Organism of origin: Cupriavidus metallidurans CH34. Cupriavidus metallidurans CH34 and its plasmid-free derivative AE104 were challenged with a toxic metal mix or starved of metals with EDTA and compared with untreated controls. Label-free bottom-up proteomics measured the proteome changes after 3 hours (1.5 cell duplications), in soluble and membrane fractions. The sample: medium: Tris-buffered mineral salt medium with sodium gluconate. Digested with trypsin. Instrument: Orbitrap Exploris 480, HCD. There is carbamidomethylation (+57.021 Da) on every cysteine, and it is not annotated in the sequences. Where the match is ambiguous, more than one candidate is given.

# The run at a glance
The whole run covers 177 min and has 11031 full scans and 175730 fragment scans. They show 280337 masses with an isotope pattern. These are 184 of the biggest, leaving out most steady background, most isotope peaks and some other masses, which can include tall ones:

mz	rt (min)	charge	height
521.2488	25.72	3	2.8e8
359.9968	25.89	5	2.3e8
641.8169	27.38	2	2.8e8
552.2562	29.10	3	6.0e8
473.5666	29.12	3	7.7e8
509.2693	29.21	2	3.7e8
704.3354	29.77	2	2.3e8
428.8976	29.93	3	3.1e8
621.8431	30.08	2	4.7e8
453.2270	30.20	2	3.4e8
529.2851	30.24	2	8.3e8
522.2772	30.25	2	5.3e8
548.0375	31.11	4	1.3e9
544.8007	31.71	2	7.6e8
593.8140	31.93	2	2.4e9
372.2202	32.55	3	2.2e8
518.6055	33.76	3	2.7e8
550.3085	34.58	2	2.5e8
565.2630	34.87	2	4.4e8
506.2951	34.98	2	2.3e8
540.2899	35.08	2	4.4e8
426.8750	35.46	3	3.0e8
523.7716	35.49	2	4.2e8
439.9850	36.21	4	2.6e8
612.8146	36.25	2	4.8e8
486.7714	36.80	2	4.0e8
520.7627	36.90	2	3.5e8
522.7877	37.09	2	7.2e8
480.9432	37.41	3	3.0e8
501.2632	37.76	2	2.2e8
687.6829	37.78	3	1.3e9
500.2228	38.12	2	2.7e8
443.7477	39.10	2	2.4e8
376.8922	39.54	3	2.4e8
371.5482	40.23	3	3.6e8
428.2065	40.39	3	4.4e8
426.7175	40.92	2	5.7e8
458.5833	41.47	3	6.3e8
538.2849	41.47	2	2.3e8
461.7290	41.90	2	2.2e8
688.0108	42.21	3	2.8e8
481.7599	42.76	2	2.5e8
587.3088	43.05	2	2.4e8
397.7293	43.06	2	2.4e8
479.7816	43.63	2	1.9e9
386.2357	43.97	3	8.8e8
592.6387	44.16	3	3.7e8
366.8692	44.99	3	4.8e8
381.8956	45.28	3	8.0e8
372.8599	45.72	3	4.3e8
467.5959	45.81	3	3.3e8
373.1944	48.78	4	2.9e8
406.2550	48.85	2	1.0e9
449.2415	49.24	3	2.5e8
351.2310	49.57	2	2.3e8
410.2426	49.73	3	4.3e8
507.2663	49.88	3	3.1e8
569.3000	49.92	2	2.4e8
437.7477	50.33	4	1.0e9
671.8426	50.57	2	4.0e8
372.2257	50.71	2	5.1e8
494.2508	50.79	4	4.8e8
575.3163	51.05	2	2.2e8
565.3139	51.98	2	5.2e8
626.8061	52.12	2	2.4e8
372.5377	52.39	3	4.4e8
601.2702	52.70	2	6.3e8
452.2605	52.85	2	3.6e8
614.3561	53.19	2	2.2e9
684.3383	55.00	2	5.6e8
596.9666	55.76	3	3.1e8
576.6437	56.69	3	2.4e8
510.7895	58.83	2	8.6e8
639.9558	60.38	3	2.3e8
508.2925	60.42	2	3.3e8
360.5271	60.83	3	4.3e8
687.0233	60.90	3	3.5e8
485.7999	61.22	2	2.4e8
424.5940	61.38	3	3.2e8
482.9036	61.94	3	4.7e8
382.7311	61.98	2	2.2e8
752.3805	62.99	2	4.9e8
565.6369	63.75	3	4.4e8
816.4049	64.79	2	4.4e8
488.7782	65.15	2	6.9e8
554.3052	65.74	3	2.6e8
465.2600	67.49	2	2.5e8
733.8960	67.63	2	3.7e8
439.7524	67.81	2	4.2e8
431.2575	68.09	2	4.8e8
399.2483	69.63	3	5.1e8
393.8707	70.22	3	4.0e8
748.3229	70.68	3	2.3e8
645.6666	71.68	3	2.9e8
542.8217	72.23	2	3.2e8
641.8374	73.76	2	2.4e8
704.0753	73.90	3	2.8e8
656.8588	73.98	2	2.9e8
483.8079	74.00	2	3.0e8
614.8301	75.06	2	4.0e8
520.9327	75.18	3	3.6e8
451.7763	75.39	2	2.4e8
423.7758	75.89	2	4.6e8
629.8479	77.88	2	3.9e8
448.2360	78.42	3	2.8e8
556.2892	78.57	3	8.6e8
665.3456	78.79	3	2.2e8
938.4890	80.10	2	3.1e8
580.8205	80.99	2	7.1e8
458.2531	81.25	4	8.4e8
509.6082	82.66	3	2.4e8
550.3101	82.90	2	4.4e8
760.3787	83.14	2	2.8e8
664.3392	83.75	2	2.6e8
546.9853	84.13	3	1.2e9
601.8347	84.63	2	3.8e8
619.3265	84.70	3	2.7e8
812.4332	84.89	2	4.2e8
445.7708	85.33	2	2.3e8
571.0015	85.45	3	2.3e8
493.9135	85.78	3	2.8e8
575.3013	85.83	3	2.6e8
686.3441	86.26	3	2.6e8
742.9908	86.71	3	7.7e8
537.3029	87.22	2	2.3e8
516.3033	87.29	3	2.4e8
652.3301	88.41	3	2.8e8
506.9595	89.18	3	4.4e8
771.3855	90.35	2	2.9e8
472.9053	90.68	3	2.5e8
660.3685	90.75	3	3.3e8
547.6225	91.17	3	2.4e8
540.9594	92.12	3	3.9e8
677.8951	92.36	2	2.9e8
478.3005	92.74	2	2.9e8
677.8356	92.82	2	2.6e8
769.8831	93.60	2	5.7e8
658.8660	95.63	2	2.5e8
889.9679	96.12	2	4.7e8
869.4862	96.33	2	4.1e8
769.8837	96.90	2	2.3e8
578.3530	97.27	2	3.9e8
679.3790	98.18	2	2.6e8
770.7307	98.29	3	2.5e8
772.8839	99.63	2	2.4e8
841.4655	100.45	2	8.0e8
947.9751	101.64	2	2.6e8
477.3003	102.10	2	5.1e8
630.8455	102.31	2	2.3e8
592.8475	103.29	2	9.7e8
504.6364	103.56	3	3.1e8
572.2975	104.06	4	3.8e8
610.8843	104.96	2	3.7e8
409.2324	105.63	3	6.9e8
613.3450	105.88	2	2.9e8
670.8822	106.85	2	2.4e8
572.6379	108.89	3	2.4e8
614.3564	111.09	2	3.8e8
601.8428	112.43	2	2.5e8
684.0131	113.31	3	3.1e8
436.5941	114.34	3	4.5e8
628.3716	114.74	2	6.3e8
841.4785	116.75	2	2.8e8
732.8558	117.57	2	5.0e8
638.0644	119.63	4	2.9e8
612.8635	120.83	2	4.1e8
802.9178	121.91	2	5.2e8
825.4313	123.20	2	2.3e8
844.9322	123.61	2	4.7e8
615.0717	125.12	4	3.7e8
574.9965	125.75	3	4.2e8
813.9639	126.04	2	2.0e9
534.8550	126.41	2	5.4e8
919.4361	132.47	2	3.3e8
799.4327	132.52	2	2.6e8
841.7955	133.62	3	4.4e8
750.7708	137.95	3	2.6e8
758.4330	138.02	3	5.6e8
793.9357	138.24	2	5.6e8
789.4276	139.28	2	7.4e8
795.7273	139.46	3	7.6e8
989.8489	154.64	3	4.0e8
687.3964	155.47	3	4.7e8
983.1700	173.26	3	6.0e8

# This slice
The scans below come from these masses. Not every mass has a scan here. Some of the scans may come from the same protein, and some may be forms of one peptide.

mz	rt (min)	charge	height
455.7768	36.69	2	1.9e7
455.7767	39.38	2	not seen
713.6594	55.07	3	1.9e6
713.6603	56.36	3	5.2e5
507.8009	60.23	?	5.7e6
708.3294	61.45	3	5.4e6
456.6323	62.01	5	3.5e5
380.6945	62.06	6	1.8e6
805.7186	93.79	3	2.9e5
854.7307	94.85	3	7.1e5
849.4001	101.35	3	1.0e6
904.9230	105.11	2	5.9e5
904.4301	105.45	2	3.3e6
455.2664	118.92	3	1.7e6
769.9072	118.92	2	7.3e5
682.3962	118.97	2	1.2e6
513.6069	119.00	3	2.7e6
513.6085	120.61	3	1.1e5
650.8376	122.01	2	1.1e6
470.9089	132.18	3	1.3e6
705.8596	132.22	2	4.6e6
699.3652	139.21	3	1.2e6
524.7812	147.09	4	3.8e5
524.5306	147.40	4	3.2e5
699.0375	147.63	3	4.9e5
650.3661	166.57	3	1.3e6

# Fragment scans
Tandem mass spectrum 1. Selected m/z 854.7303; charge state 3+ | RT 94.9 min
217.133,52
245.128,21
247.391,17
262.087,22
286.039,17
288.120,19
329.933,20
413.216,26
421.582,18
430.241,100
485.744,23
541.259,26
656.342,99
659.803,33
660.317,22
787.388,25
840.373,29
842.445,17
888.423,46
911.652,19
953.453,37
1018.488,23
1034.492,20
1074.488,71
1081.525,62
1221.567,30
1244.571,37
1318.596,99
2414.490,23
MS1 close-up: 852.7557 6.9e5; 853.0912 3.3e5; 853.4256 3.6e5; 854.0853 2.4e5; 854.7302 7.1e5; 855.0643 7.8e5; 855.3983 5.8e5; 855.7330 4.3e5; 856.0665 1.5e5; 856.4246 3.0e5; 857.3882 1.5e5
Candidate: M[Oxidation]NALEHQLQYPFGETMPEPGTR (99%)
Source protein: Metallo-beta-lactamase superfamily protein (Rmet_0101, Q1LS89)
Assignments: 217.133 [internal PF-CO] | 245.128 [internal PF] | 262.087 [b2] | 288.120 [internal GET] | 413.216 [y4-NH3] | 430.241 [y4] | 541.259 [b9++] | 656.342 [y6] | 659.803 [y12++] | 787.388 [y7] | 840.373 [b7] | 888.423 [y8] | 953.453 [b8] | 1074.488 [y10] | 1081.525 [b9] | 1221.567 [y11] | 1244.571 [b10] | 1318.596 [y12]

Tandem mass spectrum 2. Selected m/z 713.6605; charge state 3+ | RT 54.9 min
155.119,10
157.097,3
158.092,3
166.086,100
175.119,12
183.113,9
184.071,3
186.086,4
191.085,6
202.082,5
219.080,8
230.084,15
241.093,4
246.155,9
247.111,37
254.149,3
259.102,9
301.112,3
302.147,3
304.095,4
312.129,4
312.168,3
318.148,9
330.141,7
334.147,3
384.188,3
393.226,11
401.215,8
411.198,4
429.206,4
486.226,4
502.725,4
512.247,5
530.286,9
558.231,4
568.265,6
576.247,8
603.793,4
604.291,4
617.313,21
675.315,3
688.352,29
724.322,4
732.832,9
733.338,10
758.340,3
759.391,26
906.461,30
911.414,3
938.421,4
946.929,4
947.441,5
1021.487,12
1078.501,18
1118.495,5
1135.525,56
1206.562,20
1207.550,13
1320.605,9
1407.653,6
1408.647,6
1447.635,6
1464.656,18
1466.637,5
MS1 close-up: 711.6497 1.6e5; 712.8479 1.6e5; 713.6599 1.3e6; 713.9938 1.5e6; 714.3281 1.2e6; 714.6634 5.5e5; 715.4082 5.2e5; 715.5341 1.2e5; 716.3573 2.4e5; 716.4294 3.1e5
Candidate: VM[Oxidation]AGGSGVGSNAGGDFAASHFAR (99%)
Source protein: Metallo-beta-lactamase superfamily protein (Rmet_0101, Q1LS89)
Assignments: 157.097 [internal GV] | 158.092 [y1-NH3] | 175.119 [y1] | 183.113 [b2-CH4SO] | 184.071 [internal SN-H2O] | 186.086 [internal NA] | 191.085 [internal M[Oxidation]A-CO] | 202.082 [internal SN] | 219.080 [internal M[Oxidation]A] | 241.093 [internal GSN-H2O] | 246.155 [y2] | 247.111 [b2] | 254.149 [b3-CH4SO] | 259.102 [internal GSN] | 301.112 [internal AGGD] | 318.148 [b3] | 330.141 [internal GSNA] | 393.226 [y3] | 502.725 [y9-NH3++] | 512.247 [b7-CH4SO] | 530.286 [y4] | 558.231 [b7-H2O] | 568.265 [y11++] | 576.247 [b7] | 603.793 [y12++] | 604.291 [y12++ M+1] | 617.313 [y5] | 675.315 [b8] | 688.352 [y6] | 724.322 [y15-NH3++] | 732.832 [y15++] | 733.338 [y15++ M+1] | 759.391 [y7] | 906.461 [y8] | 911.414 [y20++] | 938.421 [b21-H2O++] | 946.929 [y21++] | 1021.487 [y9] | 1078.501 [y10] | 1118.495 [b14] | 1135.525 [y11] | 1206.562 [y12] | 1320.605 [y13] | 1407.653 [y14] | 1408.647 [y14 M+1] | 1447.635 [y15-NH3] | 1464.656 [y15]

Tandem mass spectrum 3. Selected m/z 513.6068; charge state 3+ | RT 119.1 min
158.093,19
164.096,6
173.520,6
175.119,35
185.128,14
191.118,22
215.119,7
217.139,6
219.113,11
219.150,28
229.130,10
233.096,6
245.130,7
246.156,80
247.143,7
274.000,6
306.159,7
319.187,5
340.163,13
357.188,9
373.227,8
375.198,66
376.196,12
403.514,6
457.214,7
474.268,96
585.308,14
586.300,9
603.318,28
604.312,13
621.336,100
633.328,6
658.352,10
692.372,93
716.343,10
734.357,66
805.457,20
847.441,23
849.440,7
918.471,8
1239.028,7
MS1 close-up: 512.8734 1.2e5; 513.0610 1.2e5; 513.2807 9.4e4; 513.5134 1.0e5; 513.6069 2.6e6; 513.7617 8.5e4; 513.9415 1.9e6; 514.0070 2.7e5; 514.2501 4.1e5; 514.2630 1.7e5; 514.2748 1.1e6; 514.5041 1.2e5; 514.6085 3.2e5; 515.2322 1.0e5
Candidate: KMLETMLAFVEAR (99%)
Source protein: N-Formylglutamate amidohydrolase (hutG1, Q1LJF3)
Assignments: 158.093 [y1-NH3] | 175.119 [y1] | 185.128 [internal LA] | 191.118 [internal AF-CO] | 217.139 [internal ML-CO] | 219.113 [internal AF] | 219.150 [internal FV-CO] | 229.130 [y2-NH3] | 233.096 [internal TM] | 245.130 [internal ML] | 246.156 [y2] | 247.143 [internal FV] | 357.188 [y3-H2O] | 373.227 [b3] | 375.198 [y3] | 474.268 [y4] | 585.308 [b5-H2O] | 603.318 [b5] | 604.312 [y5-NH3] | 621.336 [y5] | 692.372 [y6] | 716.343 [b6-H2O] | 734.357 [b6] | 805.457 [y7] | 847.441 [b7] | 918.471 [b8]

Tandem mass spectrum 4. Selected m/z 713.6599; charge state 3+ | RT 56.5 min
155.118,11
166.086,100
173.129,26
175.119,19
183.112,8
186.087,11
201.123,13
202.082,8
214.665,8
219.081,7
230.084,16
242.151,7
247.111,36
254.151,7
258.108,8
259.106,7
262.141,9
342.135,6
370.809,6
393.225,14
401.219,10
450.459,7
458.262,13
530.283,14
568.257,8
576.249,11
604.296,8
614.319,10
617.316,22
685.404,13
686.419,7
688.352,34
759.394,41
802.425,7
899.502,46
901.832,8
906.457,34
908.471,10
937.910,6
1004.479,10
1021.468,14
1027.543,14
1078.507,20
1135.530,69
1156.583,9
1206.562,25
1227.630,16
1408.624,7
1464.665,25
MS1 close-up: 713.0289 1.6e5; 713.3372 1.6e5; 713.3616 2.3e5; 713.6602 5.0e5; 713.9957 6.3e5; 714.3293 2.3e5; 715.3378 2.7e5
Same precursor as scan 2, but 2 min later. Recurring here: scan 2's y5, y6, y7, y8, y10, y11, y12 and y15.
Candidate: VM[Oxidation]AGGSGVGSNAGGDFAASHFAR (99%)
Source protein: Metallo-beta-lactamase superfamily protein (Rmet_0101, Q1LS89)
Assignments: 175.119 [y1] | 183.112 [b2-CH4SO] | 186.087 [internal NA] | 202.082 [internal SN] | 219.081 [internal M[Oxidation]A] | 247.111 [b2] | 254.151 [b3-CH4SO] | 259.106 [internal GSN] | 393.225 [y3] | 530.283 [y4] | 576.249 [b7] | 617.316 [y5] | 688.352 [y6] | 759.394 [y7] | 906.457 [y8] | 1078.507 [y10] | 1135.530 [y11] | 1206.562 [y12] | 1464.665 [y15]

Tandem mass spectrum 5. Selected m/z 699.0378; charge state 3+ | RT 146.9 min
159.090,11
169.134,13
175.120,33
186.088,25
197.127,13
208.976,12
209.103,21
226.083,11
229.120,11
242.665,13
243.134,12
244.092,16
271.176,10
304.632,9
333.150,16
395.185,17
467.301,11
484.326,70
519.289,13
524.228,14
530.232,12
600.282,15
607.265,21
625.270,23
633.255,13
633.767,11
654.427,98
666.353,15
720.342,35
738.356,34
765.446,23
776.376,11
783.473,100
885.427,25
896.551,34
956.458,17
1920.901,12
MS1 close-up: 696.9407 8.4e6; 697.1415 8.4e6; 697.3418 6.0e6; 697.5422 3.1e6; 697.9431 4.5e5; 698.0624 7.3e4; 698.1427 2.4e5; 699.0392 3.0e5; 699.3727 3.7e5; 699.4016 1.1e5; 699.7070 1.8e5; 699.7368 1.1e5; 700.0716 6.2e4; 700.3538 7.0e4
Candidate: AHWETIFANELEGLPVLR (99%)
Source protein: Metallo-beta-lactamase superfamily protein (Rmet_0101, Q1LS89)
Assignments: 159.090 [imm. W] | 169.134 [internal PV-CO] | 175.120 [y1] | 186.088 [internal AN] | 197.127 [internal PV] | 209.103 [b2] | 226.083 [internal NE-H2O] | 242.665 [y4++] | 243.134 [internal EL] | 244.092 [internal NE] | 271.176 [y2-NH3] | 395.185 [b3] | 467.301 [y4-NH3] | 484.326 [y4] | 524.228 [b4] | 600.282 [b10++] | 607.265 [b5-H2O] | 625.270 [b5] | 654.427 [y6] | 720.342 [b6-H2O] | 738.356 [b6] | 783.473 [y7] | 885.427 [b7] | 896.551 [y8] | 956.458 [b8]

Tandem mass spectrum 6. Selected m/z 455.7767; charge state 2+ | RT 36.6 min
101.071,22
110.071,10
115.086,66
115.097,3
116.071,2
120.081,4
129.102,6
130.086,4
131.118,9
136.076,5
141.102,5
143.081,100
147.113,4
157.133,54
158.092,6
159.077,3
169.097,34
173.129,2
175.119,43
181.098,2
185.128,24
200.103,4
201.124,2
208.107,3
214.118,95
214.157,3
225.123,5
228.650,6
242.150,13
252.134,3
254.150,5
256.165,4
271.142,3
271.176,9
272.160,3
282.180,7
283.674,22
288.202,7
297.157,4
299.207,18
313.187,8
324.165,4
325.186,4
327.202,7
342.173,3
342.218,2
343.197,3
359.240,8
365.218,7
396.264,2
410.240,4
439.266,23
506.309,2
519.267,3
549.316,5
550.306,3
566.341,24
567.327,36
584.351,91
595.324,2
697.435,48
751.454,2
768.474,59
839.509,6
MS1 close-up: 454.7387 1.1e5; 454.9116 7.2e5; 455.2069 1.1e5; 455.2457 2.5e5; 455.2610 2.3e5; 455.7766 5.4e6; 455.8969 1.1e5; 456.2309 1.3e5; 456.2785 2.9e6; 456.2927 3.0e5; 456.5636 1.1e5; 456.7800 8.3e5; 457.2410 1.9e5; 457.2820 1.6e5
Candidate: AAAIQPAIR (99%)
Source protein: N-Formylglutamate amidohydrolase (hutG1, Q1LJF3)
Assignments: 101.071 [imm. Q] | 115.086 [a2] | 141.102 [internal PA-CO] | 143.081 [b2] | 157.133 [internal AI-CO] | 158.092 [y1-NH3] | 169.097 [internal PA] | 175.119 [y1] | 185.128 [internal AI] | 214.118 [b3] | 214.157 [internal IQ-CO] | 228.650 [y4++] | 242.150 [internal IQ] | 256.165 [internal AAI] | 271.176 [y2-NH3] | 282.180 [internal PAI] | 288.202 [y2] | 297.157 [internal QPA] | 299.207 [a4] | 313.187 [internal AIQ] | 327.202 [b4] | 359.240 [y3] | 410.240 [internal AIQP] | 439.266 [y4-NH3] | 567.327 [y5-NH3] | 584.351 [y5] | 697.435 [y6] | 768.474 [y7] | 839.509 [y8]

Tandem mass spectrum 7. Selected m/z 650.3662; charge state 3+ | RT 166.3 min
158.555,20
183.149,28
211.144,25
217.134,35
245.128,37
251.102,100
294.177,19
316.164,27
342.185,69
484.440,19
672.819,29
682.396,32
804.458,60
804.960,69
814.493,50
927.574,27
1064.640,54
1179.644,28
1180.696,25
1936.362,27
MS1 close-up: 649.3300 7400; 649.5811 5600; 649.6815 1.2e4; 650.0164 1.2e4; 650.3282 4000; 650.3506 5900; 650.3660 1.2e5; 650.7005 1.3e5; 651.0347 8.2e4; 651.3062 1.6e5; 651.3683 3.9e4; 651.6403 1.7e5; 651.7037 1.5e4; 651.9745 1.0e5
Candidate: MPLPFALDHINLWLLR (90%)
Source protein: Metallo-beta-lactamase superfamily protein (Rmet_0101, Q1LS89)
Assignments: 183.149 [internal PL-CO] | 211.144 [internal PL] | 217.134 [internal PF-CO] | 245.128 [internal PF] | 316.164 [internal PFA] | 342.185 [b3] | 682.396 [y11++] | 804.458 [y13++] | 804.960 [y13++ M+1] | 814.493 [y6] | 927.574 [y7] | 1064.640 [y8]

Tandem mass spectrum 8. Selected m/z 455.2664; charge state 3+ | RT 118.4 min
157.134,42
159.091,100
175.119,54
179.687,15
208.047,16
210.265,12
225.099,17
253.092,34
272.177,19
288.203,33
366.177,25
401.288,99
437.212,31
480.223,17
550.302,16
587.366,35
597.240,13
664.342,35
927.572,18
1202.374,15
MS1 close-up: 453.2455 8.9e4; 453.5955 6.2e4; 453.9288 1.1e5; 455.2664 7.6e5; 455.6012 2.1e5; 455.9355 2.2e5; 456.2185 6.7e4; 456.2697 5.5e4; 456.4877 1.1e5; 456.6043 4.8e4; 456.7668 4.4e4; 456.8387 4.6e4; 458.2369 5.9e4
Candidate: ALDHINLWLLR (99%)
Source protein: Metallo-beta-lactamase superfamily protein (Rmet_0101, Q1LS89)
Assignments: 157.134 [a2] | 159.091 [imm. W] | 175.119 [y1] | 225.099 [internal DH-CO] | 253.092 [internal DH] | 288.203 [y2] | 366.177 [internal LDH] | 401.288 [y3] | 437.212 [b4] | 480.223 [internal DHIN] | 550.302 [b5] | 587.366 [y4] | 664.342 [b6] | 927.572 [y7]

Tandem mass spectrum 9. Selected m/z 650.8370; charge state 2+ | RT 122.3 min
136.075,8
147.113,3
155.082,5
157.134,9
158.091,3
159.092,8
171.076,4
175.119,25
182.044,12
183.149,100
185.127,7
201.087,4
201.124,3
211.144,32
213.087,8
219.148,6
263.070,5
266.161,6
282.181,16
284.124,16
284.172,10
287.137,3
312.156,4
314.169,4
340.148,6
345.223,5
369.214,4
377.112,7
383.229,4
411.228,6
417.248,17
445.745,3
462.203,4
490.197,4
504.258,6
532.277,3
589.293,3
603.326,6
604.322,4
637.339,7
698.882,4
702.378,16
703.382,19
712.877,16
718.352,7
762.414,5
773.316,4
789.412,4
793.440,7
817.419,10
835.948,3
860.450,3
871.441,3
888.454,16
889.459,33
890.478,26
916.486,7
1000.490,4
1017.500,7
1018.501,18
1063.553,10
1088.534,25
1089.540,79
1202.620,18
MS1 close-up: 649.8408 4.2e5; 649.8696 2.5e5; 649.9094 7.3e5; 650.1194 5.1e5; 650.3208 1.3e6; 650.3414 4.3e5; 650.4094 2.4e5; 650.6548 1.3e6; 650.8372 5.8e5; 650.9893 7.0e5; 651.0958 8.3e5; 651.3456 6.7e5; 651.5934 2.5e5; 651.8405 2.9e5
Candidate: [Gln->pyro-Glu]-QEVAPGVYWLR (90%)
Source protein: Metallo-beta-lactamase superfamily protein (Rmet_0101, Q1LS89)
Assignments: 136.075 [imm. Y] | 158.091 [y1-NH3] | 159.092 [imm. W] | 175.119 [y1] | 213.087 [a2] | 312.156 [a3] | 340.148 [b3] | 445.745 [y7++] | 637.339 [y4] | 793.440 [y6] | 890.478 [y7]
Probable second peptide in the scan: DM[Oxidation]GGIPDAIFVVDVGYHK, 3+, precursor 650.32. Ions: 147.113 [y1] | 263.070 [b2] | 284.172 [y2] | 377.112 [b4] | 490.197 [b5] | 718.352 [y6] | 817.419 [y7] | 916.486 [y8] | 1063.553 [y9]

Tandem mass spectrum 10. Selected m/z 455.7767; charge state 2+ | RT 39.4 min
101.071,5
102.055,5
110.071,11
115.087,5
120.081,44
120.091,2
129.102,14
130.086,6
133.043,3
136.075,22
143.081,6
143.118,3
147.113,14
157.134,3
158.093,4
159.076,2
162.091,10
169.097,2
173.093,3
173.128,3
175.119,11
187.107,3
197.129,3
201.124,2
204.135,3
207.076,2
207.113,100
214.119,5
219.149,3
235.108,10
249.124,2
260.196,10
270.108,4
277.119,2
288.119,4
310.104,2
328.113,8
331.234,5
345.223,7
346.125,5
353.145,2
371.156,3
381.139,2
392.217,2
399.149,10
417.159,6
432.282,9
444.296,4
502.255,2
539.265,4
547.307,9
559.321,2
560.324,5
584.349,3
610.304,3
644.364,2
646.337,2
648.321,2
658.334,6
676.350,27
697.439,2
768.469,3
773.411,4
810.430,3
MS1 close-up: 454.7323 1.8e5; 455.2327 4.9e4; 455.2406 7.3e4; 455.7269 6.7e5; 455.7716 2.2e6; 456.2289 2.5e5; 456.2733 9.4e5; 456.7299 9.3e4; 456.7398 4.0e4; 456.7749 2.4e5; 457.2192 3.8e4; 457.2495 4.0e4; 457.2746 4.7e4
The same precursor as scan 6, but 3 min later. The peaks in common include that scan's b2, b3, y1, y5, y6 and y7.
Candidate: AAAIQPAIR (90%)
Source protein: N-Formylglutamate amidohydrolase (hutG1, Q1LJF3)
Assignments: 101.071 [imm. Q] | 115.087 [a2] | 143.081 [b2] | 158.093 [y1-NH3] | 175.119 [y1] | 214.119 [b3] | 584.349 [y5] | 697.439 [y6] | 768.469 [y7]
Probable second peptide in the scan: SFEDTALK, 2+, precursor 455.73. Ions: 147.113 [y1] | 235.108 [b2] | 260.196 [y2] | 331.234 [y3] | 432.282 [y4] | 547.307 [y5] | 676.350 [y6]

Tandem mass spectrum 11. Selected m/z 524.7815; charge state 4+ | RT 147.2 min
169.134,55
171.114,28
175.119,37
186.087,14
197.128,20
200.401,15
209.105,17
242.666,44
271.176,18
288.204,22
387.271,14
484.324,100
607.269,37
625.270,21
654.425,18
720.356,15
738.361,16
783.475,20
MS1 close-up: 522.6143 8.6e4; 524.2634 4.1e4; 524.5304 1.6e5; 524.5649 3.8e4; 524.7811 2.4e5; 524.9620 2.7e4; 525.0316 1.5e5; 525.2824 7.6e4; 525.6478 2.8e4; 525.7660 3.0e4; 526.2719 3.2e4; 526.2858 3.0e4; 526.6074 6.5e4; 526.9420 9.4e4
Candidate: AHWETIFANELEGLPVLR picked at isotope +1 (99%)
Source protein: Metallo-beta-lactamase superfamily protein (Rmet_0101, Q1LS89)
Assignments: 169.134 [internal PV-CO] | 171.114 [internal GL] | 175.119 [y1] | 186.087 [internal AN] | 197.128 [internal PV] | 209.105 [b2] | 242.666 [y4++] | 271.176 [y2-NH3] | 288.204 [y2] | 387.271 [y3] | 484.324 [y4] | 607.269 [b5-H2O] | 625.270 [b5] | 654.425 [y6] | 720.356 [b6-H2O] | 738.361 [b6] | 783.475 [y7]

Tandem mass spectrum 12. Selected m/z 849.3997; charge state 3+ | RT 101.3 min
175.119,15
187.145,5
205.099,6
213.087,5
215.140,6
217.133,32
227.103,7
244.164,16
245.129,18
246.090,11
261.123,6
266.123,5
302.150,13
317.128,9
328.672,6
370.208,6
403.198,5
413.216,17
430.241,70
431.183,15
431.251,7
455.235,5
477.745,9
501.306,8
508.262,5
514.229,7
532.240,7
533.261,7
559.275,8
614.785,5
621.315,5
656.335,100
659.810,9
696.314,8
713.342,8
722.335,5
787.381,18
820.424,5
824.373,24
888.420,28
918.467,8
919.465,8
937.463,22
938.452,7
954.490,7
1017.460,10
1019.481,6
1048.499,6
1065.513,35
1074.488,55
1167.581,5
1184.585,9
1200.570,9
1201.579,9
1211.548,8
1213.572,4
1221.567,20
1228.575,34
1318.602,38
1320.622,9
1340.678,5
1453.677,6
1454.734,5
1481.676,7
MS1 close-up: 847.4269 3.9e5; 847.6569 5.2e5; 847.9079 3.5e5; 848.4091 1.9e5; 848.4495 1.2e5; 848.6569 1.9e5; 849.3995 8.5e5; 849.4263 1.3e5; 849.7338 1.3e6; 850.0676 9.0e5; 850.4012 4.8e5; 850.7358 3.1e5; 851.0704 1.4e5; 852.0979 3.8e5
Relative to scan 1, the neutral mass is about 15.99 Da lighter. Shared peaks include that scan's y4, y6, y7, y8, y10, y11, y12 and y12++. Shifted by that mass, divided by the ion's charge: scan 1's b2 to 246.090, b7 to 824.373, b8 to 937.463, b9 to 1065.513, b9++ to 533.261.
Candidate: MNALEHQLQYPFGETMPEPGTR (99%)
Source protein: Metallo-beta-lactamase superfamily protein (Rmet_0101, Q1LS89)
Assignments: 175.119 [y1] | 217.133 [internal PF-CO] | 227.103 [internal PE] | 245.129 [internal PF] | 246.090 [b2] | 261.123 [internal YP] | 266.123 [internal HQ] | 302.150 [internal PFG] | 317.128 [b3] | 328.672 [y6++] | 370.208 [internal QLQ] | 413.216 [y4-NH3] | 430.241 [y4] | 532.240 [internal PFGET] | 533.261 [b9++] | 559.275 [y5] | 614.785 [b10++] | 656.335 [y6] | 659.810 [y12++] | 696.314 [b6] | 787.381 [y7] | 824.373 [b7] | 888.420 [y8] | 937.463 [b8] | 1017.460 [y9] | 1048.499 [b9-NH3] | 1065.513 [b9] | 1074.488 [y10] | 1211.548 [b10-NH3] | 1221.567 [y11] | 1228.575 [b10] | 1318.602 [y12] | 1481.676 [y13]

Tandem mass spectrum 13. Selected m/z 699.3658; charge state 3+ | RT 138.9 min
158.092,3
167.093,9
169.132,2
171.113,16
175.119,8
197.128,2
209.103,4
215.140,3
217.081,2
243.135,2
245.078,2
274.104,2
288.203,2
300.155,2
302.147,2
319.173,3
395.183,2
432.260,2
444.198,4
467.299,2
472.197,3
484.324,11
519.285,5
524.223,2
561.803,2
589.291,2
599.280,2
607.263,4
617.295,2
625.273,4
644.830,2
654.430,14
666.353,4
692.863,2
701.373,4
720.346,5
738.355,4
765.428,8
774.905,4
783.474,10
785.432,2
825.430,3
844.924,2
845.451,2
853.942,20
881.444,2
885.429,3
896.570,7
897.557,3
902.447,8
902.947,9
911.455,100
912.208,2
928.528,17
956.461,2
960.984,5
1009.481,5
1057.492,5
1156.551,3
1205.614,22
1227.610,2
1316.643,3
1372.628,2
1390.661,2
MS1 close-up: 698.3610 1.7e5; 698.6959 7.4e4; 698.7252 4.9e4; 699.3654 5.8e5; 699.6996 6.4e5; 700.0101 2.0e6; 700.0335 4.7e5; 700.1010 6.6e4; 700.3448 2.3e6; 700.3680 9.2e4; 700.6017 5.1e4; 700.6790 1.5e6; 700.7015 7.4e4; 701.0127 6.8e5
Against scan 5, the neutral mass is about 0.98 Da heavier. Shared peaks include that scan's b5, b6, b7, b8, y1, y4, y6 and y7.
Candidate: AHWETIFAN[Deamidated]ELEGLPVLR (95%)
Source protein: Metallo-beta-lactamase superfamily protein (Rmet_0101, Q1LS89)
Assignments: 158.092 [y1-NH3] | 175.119 [y1] | 209.103 [b2] | 288.203 [y2] | 300.155 [internal LEG] | 395.183 [b3] | 467.299 [y4-NH3] | 484.324 [y4] | 524.223 [b4] | 607.263 [b5-H2O] | 625.273 [b5] | 654.430 [y6] | 720.346 [b6-H2O] | 738.355 [b6] | 783.474 [y7] | 885.429 [b7] | 956.461 [b8]

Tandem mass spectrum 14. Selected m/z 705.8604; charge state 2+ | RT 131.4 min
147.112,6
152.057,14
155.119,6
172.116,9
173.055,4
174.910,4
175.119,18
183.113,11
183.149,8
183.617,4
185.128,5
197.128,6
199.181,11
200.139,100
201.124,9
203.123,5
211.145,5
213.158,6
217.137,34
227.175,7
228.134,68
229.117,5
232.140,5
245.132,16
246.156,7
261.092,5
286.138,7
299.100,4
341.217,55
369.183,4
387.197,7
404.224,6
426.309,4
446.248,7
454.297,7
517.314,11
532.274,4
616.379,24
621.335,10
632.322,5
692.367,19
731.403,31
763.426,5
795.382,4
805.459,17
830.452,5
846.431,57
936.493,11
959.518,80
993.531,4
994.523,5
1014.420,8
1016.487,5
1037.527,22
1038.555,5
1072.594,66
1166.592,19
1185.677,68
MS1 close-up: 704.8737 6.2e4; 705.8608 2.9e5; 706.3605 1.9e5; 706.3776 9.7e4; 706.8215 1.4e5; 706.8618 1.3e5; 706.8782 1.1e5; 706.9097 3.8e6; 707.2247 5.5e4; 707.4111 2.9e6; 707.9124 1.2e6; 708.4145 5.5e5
Compared with scan 3, the neutral mass is about 128.09 Da lighter. Recurring here: that scan's y1, y2, y5, y6 and y7. Moved by the same mass: that scan's b3 to 245.132 (b2 here).
Candidate: MLETMLAFVEAR (99%)
Source protein: N-Formylglutamate amidohydrolase (hutG1, Q1LJF3)
Assignments: 175.119 [y1] | 217.137 [a2] | 245.132 [b2] | 246.156 [y2] | 621.335 [y5] | 692.367 [y6] | 805.459 [y7] | 936.493 [y8] | 1037.527 [y9] | 1166.592 [y10]

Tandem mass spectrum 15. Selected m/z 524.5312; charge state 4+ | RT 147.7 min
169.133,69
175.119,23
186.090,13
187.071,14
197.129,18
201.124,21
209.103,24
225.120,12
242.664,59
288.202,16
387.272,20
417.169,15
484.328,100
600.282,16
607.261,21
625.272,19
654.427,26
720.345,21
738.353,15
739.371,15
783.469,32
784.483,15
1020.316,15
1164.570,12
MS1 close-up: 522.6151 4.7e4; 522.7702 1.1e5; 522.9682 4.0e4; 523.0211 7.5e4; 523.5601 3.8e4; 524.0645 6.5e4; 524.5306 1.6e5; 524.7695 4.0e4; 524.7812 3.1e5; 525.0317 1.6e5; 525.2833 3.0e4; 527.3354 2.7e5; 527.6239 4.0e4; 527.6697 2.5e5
Same neutral mass as scan 5, in a different charge state. The peaks in common include scan 5's b5, b6, b10++, y1, y4, y4++, y6 and y7.
Candidate: AHWETIFANELEGLPVLR (99%)
Source protein: Metallo-beta-lactamase superfamily protein (Rmet_0101, Q1LS89)
Assignments: 169.133 [internal PV-CO] | 175.119 [y1] | 187.071 [internal EG] | 197.129 [internal PV] | 209.103 [b2] | 242.664 [y4++] | 288.202 [y2] | 387.272 [y3] | 484.328 [y4] | 600.282 [b10++] | 607.261 [b5-H2O] | 625.272 [b5] | 654.427 [y6] | 720.345 [b6-H2O] | 738.353 [b6] | 783.469 [y7]

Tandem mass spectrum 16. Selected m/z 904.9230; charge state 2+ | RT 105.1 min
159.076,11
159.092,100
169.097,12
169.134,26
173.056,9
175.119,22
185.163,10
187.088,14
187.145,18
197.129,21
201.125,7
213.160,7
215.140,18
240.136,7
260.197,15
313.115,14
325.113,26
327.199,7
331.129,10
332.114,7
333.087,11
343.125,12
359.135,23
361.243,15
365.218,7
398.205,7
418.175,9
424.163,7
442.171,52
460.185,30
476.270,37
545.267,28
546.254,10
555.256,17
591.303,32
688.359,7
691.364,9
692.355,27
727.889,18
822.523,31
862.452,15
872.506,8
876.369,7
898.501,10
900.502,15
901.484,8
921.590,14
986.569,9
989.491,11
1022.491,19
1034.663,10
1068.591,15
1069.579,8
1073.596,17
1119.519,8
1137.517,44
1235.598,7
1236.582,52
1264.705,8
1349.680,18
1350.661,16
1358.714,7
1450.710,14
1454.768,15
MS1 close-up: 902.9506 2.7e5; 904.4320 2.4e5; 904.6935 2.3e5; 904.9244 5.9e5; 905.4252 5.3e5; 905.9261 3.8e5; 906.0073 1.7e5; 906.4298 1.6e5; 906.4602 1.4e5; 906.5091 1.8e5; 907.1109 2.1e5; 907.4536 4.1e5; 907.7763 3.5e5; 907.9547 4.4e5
Candidate: DGWTIVDCGITN[Deamidated]DTIK (99%)
Source protein: Metallo-beta-lactamase superfamily protein (Rmet_0101, Q1LS89)
Assignments: 159.092 [imm. W] | 173.056 [b2] | 185.163 [internal IV-CO] | 187.145 [internal TI-CO] | 197.129 [internal TI-H2O] | 213.160 [internal IV] | 215.140 [internal TI] | 260.197 [y2] | 333.087 [internal DCG] | 359.135 [b3] | 361.243 [y3] | 442.171 [b4-H2O] | 460.185 [b4] | 476.270 [y4] | 555.256 [b5-H2O] | 591.303 [y5] | 692.355 [y6] | 862.452 [y8] | 1022.491 [y9] | 1119.519 [y10-H2O] | 1137.517 [y10] | 1236.582 [y11] | 1349.680 [y12] | 1450.710 [y13]

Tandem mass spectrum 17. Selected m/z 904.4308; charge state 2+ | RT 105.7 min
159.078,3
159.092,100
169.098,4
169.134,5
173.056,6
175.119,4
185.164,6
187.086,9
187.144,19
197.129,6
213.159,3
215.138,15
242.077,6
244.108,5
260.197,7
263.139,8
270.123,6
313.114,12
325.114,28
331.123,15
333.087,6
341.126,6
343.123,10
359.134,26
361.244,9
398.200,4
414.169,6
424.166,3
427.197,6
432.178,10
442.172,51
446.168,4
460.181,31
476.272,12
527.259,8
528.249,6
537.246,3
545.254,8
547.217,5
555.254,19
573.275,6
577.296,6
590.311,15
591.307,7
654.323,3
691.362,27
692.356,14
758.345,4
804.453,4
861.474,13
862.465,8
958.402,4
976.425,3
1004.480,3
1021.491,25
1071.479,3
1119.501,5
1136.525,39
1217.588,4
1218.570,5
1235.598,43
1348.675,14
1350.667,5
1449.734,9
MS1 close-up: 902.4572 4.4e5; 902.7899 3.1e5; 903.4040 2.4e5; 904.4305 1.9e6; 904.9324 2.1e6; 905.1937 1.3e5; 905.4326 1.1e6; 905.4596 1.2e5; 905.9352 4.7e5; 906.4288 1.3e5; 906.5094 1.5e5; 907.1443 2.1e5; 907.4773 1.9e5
Relative to scan 16, the neutral mass is about 0.98 Da lighter. Recurring here: that scan's b2, b3, b4, y2, y3 and y4. Shifted by that mass: that scan's y5 to 590.311, y6 to 691.362, y8 to 861.474, y9 to 1021.491, y10 to 1136.525.
Candidate: DGWTIVDCGITNDTIK (99%)
Source protein: Metallo-beta-lactamase superfamily protein (Rmet_0101, Q1LS89)
Assignments: 159.092 [imm. W] | 173.056 [b2] | 185.164 [internal IV-CO] | 187.144 [internal TI-CO] | 197.129 [internal TI-H2O] | 213.159 [internal IV] | 215.138 [internal TI] | 244.108 [internal GW] | 260.197 [y2] | 313.114 [internal TND-H2O] | 331.123 [internal TND] | 333.087 [internal DCG] | 341.126 [b3-H2O] | 359.134 [b3] | 361.244 [y3] | 442.172 [b4-H2O] | 446.168 [internal DCGI] | 460.181 [b4] | 476.272 [y4] | 555.254 [b5-H2O] | 573.275 [b5] | 590.311 [y5] | 654.323 [b6-H2O] | 691.362 [y6] | 804.453 [y7] | 861.474 [y8] | 1004.480 [y9-NH3] | 1021.491 [y9] | 1119.501 [y10-NH3] | 1136.525 [y10] | 1217.588 [y11-H2O] | 1218.570 [b11] | 1235.598 [y11] | 1348.675 [y12] | 1449.734 [y13]

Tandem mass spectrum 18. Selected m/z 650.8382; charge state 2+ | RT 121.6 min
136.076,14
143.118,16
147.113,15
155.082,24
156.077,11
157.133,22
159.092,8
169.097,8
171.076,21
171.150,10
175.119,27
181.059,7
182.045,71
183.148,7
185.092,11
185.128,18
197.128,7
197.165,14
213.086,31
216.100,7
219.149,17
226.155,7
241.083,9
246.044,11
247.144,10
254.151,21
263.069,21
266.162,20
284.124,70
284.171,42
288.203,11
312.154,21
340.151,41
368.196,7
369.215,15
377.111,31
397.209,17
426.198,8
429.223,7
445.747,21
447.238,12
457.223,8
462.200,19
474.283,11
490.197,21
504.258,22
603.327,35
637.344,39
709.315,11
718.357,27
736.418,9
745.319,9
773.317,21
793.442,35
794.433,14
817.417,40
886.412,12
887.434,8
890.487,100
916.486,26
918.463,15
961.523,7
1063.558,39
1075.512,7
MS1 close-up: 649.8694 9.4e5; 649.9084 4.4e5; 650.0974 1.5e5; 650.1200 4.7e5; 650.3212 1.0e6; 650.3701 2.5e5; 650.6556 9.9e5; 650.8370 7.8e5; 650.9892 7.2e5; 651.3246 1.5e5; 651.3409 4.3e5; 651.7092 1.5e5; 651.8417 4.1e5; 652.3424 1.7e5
The same precursor as scan 9. Recurring here: scan 9's b3, y1, y4, y6, y7 and y7++.
Candidate: [Gln->pyro-Glu]-QEVAPGVYWLR (99%)
Source protein: Metallo-beta-lactamase superfamily protein (Rmet_0101, Q1LS89)
Assignments: 136.076 [imm. Y] | 159.092 [imm. W] | 175.119 [y1] | 213.086 [a2] | 241.083 [b2] | 254.151 [internal PGV] | 288.203 [y2] | 312.154 [a3] | 340.151 [b3] | 397.209 [internal EVAP] | 445.747 [y7++] | 474.283 [y3] | 637.344 [y4] | 736.418 [y5] | 793.442 [y6] | 890.487 [y7] | 961.523 [y8]
Probable second peptide in the scan: DM[Oxidation]GGIPDAIFVVDVGYHK, 3+, precursor 650.32. Ions: 147.113 [y1] | 263.069 [b2] | 284.171 [y2] | 377.111 [b4] | 447.238 [y3] | 490.197 [b5] | 504.258 [y4] | 603.327 [y5] | 718.357 [y6] | 773.317 [b8] | 817.417 [y7] | 916.486 [y8] | 1063.558 [y9]

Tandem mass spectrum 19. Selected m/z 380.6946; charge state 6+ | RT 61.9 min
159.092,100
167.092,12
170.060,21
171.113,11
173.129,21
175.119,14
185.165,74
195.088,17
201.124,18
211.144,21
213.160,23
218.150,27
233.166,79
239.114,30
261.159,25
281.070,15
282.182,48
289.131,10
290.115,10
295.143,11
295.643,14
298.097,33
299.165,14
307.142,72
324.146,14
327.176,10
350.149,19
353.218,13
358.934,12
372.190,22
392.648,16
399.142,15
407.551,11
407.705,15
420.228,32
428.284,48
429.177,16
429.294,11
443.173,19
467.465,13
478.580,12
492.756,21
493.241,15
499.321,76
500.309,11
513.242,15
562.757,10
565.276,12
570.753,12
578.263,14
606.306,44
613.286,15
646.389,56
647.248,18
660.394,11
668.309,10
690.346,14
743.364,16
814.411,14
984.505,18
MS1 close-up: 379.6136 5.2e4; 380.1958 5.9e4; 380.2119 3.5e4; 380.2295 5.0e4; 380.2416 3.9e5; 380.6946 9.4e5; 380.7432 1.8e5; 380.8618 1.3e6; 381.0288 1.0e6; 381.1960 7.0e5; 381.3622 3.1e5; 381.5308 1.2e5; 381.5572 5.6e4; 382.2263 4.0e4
Candidate: VLVTHCHPDHVGLAHWLCK (90%)
Source protein: Metallo-beta-lactamase superfamily protein (Rmet_0101, Q1LS89)
Assignments: 159.092 [imm. W] | 185.165 [a2] | 213.160 [b2] | 289.131 [y2-H2O] | 290.115 [y2-NH3] | 295.143 [y4-NH3++] | 307.142 [y2] | 350.149 [internal HPD] | 372.190 [y5++] | 399.142 [internal THC] | 407.551 [y10+++] | 407.705 [y6++] | 420.228 [y3] | 492.756 [y8++] | 606.306 [y4] | 743.364 [y5] | 814.411 [y6] | 984.505 [y8]

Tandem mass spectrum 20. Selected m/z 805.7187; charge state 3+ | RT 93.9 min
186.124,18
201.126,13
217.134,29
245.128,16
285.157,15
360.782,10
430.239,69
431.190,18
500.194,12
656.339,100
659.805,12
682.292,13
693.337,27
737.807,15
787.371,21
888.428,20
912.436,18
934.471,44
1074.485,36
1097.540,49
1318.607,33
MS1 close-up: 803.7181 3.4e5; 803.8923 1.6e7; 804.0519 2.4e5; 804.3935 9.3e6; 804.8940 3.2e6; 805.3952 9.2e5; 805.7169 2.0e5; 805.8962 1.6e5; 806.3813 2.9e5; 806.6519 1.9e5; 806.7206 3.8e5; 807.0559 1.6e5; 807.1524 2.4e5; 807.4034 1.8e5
Relative to scan 12, this peptide measures about 131.04 Da lighter. The peaks in common include that scan's y4, y6, y7, y8, y10, y12 and y12++. Shifted by that mass: scan 12's b7 to 693.337 (b6 here), b9 to 934.471 (b8 here), b10 to 1097.540 (b9 here).
Candidate: NALEHQLQYPFGETMPEPGTR (90%)
Source protein: Metallo-beta-lactamase superfamily protein (Rmet_0101, Q1LS89)
Assignments: 217.134 [internal PF-CO] | 245.128 [internal PF] | 430.239 [y4] | 431.190 [internal PFGE] | 656.339 [y6] | 659.805 [y12++] | 693.337 [b6] | 787.371 [y7] | 888.428 [y8] | 934.471 [b8] | 1074.485 [y10] | 1097.540 [b9] | 1318.607 [y12]

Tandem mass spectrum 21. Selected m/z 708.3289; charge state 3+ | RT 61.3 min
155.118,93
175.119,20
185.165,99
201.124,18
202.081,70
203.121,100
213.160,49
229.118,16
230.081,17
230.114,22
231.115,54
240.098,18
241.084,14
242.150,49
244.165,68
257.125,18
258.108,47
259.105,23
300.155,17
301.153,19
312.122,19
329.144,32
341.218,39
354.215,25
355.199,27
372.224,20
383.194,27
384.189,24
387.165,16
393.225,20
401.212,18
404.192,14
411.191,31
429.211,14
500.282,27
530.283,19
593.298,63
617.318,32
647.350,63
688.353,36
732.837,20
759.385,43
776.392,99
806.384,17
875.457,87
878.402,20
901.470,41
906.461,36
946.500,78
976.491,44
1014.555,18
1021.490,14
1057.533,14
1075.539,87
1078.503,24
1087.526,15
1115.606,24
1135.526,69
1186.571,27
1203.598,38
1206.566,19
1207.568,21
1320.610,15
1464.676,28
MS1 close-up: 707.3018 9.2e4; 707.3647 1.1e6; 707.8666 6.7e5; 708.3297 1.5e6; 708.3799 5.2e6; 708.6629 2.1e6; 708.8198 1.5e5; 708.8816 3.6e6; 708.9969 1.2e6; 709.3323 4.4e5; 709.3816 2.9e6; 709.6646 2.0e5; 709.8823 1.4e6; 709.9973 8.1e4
Relative to scan 4, the neutral mass is about 15.99 Da lighter. Recurring here: that scan's y5, y6, y7, y8, y10, y11, y12 and y15. Moved by the same mass: that scan's b2 to 231.115.
Candidate: VMAGGSGVGSNAGGDFAASHFAR (99%)
Source protein: Metallo-beta-lactamase superfamily protein (Rmet_0101, Q1LS89)
Assignments: 175.119 [y1] | 202.081 [internal GGS] | 203.121 [a2] | 230.114 [internal AAS] | 231.115 [b2] | 259.105 [internal GSN] | 300.155 [y5-H2O++] | 301.153 [internal GSGV] | 393.225 [y3] | 530.283 [y4] | 617.318 [y5] | 688.353 [y6] | 732.837 [y15++] | 759.385 [y7] | 906.461 [y8] | 1021.490 [y9] | 1078.503 [y10] | 1135.526 [y11] | 1206.566 [y12] | 1207.568 [y12 M+1] | 1320.610 [y13] | 1464.676 [y15]

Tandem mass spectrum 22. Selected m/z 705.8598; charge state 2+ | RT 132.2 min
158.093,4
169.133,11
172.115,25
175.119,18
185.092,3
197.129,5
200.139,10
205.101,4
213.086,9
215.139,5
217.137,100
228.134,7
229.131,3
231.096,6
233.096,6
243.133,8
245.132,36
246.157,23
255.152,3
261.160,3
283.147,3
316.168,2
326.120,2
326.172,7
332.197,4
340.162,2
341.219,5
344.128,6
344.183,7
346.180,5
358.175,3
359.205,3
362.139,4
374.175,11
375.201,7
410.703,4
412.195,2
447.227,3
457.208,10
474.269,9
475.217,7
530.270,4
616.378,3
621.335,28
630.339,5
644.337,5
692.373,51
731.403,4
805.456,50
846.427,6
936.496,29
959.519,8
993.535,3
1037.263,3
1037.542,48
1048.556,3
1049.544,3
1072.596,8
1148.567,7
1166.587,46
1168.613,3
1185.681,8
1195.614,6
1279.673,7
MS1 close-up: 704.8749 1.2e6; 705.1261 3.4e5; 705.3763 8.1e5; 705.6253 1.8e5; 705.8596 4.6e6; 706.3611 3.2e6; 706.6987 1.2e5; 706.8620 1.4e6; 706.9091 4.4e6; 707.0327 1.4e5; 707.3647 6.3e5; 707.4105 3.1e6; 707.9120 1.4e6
The same precursor as scan 14. The peaks in common include scan 14's y1, y2, y5, y6, y7, y8, y9 and y10.
Candidate: MLETMLAFVEAR (99%)
Source protein: N-Formylglutamate amidohydrolase (hutG1, Q1LJF3)
Assignments: 158.093 [y1-NH3] | 175.119 [y1] | 205.101 [internal TM-CO] | 213.086 [internal ET-H2O] | 215.139 [internal LE-CO] | 217.137 [a2] | 229.131 [y2-NH3] | 231.096 [internal ET] | 233.096 [internal TM] | 243.133 [internal LE] | 245.132 [b2] | 246.157 [y2] | 316.168 [internal MLA] | 326.172 [internal LET-H2O] | 332.197 [internal LAF] | 344.128 [internal ETM-H2O] | 344.183 [internal LET] | 346.180 [a3] | 358.175 [y3-NH3] | 362.139 [internal ETM] | 374.175 [b3] | 375.201 [y3] | 447.227 [a4] | 457.208 [b4-H2O] | 474.269 [y4] | 475.217 [b4] | 621.335 [y5] | 692.373 [y6] | 805.456 [y7] | 936.496 [y8] | 1037.542 [y9] | 1148.567 [y10-H2O] | 1166.587 [y10] | 1279.673 [y11]

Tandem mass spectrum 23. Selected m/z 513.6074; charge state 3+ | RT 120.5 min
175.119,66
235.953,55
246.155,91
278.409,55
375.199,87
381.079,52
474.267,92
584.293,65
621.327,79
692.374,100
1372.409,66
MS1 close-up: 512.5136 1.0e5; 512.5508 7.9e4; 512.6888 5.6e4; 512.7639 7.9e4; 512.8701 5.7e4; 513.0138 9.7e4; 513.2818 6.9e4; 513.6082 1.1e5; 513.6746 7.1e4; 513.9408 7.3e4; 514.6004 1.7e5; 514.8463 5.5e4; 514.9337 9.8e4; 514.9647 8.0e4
The same precursor as scan 3. The peaks in common include scan 3's y1, y2, y3, y4 and y6.
Candidate: KMLETMLAFVEAR (99%)
Source protein: N-Formylglutamate amidohydrolase (hutG1, Q1LJF3)
Assignments: 175.119 [y1] | 246.155 [y2] | 375.199 [y3] | 474.267 [y4] | 692.374 [y6]

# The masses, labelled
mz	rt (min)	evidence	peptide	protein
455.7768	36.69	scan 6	AAAIQPAIR	hutG1
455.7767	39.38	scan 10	AAAIQPAIR	hutG1
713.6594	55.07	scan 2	VM[Oxidation]AGGSGVGSNAGGDFAASHFAR	Metallo-beta-lactamase superfamily protein (Q1LS89)
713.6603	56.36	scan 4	VM[Oxidation]AGGSGVGSNAGGDFAASHFAR	Metallo-beta-lactamase superfamily protein (Q1LS89)
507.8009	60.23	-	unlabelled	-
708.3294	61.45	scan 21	VMAGGSGVGSNAGGDFAASHFAR	Metallo-beta-lactamase superfamily protein (Q1LS89)
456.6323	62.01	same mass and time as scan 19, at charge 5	VLVTHCHPDHVGLAHWLCK	Metallo-beta-lactamase superfamily protein (Q1LS89)
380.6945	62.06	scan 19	VLVTHCHPDHVGLAHWLCK	Metallo-beta-lactamase superfamily protein (Q1LS89)
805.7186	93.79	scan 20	NALEHQLQYPFGETMPEPGTR	Metallo-beta-lactamase superfamily protein (Q1LS89)
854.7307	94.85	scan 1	M[Oxidation]NALEHQLQYPFGETMPEPGTR	Metallo-beta-lactamase superfamily protein (Q1LS89)
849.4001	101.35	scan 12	MNALEHQLQYPFGETMPEPGTR	Metallo-beta-lactamase superfamily protein (Q1LS89)
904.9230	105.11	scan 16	DGWTIVDCGITN[Deamidated]DTIK	Metallo-beta-lactamase superfamily protein (Q1LS89)
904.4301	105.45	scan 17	DGWTIVDCGITNDTIK	Metallo-beta-lactamase superfamily protein (Q1LS89)
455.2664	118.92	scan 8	ALDHINLWLLR	Metallo-beta-lactamase superfamily protein (Q1LS89)
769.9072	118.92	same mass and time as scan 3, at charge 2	KMLETMLAFVEAR	hutG1
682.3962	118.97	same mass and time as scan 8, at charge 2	ALDHINLWLLR	Metallo-beta-lactamase superfamily protein (Q1LS89)
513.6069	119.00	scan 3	KMLETMLAFVEAR	hutG1
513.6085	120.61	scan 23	KMLETMLAFVEAR	hutG1
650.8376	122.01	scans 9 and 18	[Gln->pyro-Glu]-QEVAPGVYWLR	Metallo-beta-lactamase superfamily protein (Q1LS89)
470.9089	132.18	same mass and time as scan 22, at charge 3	MLETMLAFVEAR	hutG1
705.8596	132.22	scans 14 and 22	MLETMLAFVEAR	hutG1
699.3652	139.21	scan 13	AHWETIFAN[Deamidated]ELEGLPVLR	Metallo-beta-lactamase superfamily protein (Q1LS89)
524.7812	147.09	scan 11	AHWETIFANELEGLPVLR picked at isotope +1	Metallo-beta-lactamase superfamily protein (Q1LS89)
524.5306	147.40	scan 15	AHWETIFANELEGLPVLR	Metallo-beta-lactamase superfamily protein (Q1LS89)
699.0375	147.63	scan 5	AHWETIFANELEGLPVLR	Metallo-beta-lactamase superfamily protein (Q1LS89)
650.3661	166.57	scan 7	MPLPFALDHINLWLLR	Metallo-beta-lactamase superfamily protein (Q1LS89)

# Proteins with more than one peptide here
- Scans 1, 2, 4, 5, 7, 8, 9, 11, 12, 13, 15, 16, 17, 18, 19, 20 and 21: 9 peptides of Metallo-beta-lactamase superfamily protein (Rmet_0101, Q1LS89). These scans cover residues 1-49, 56-108 and 126-148 of its 359 residues.
- Scans 3, 6, 10, 14, 22 and 23: 3 peptides of N-Formylglutamate amidohydrolase (hutG1, Q1LJF3). These scans cover residues 250-271 of its 271 residues.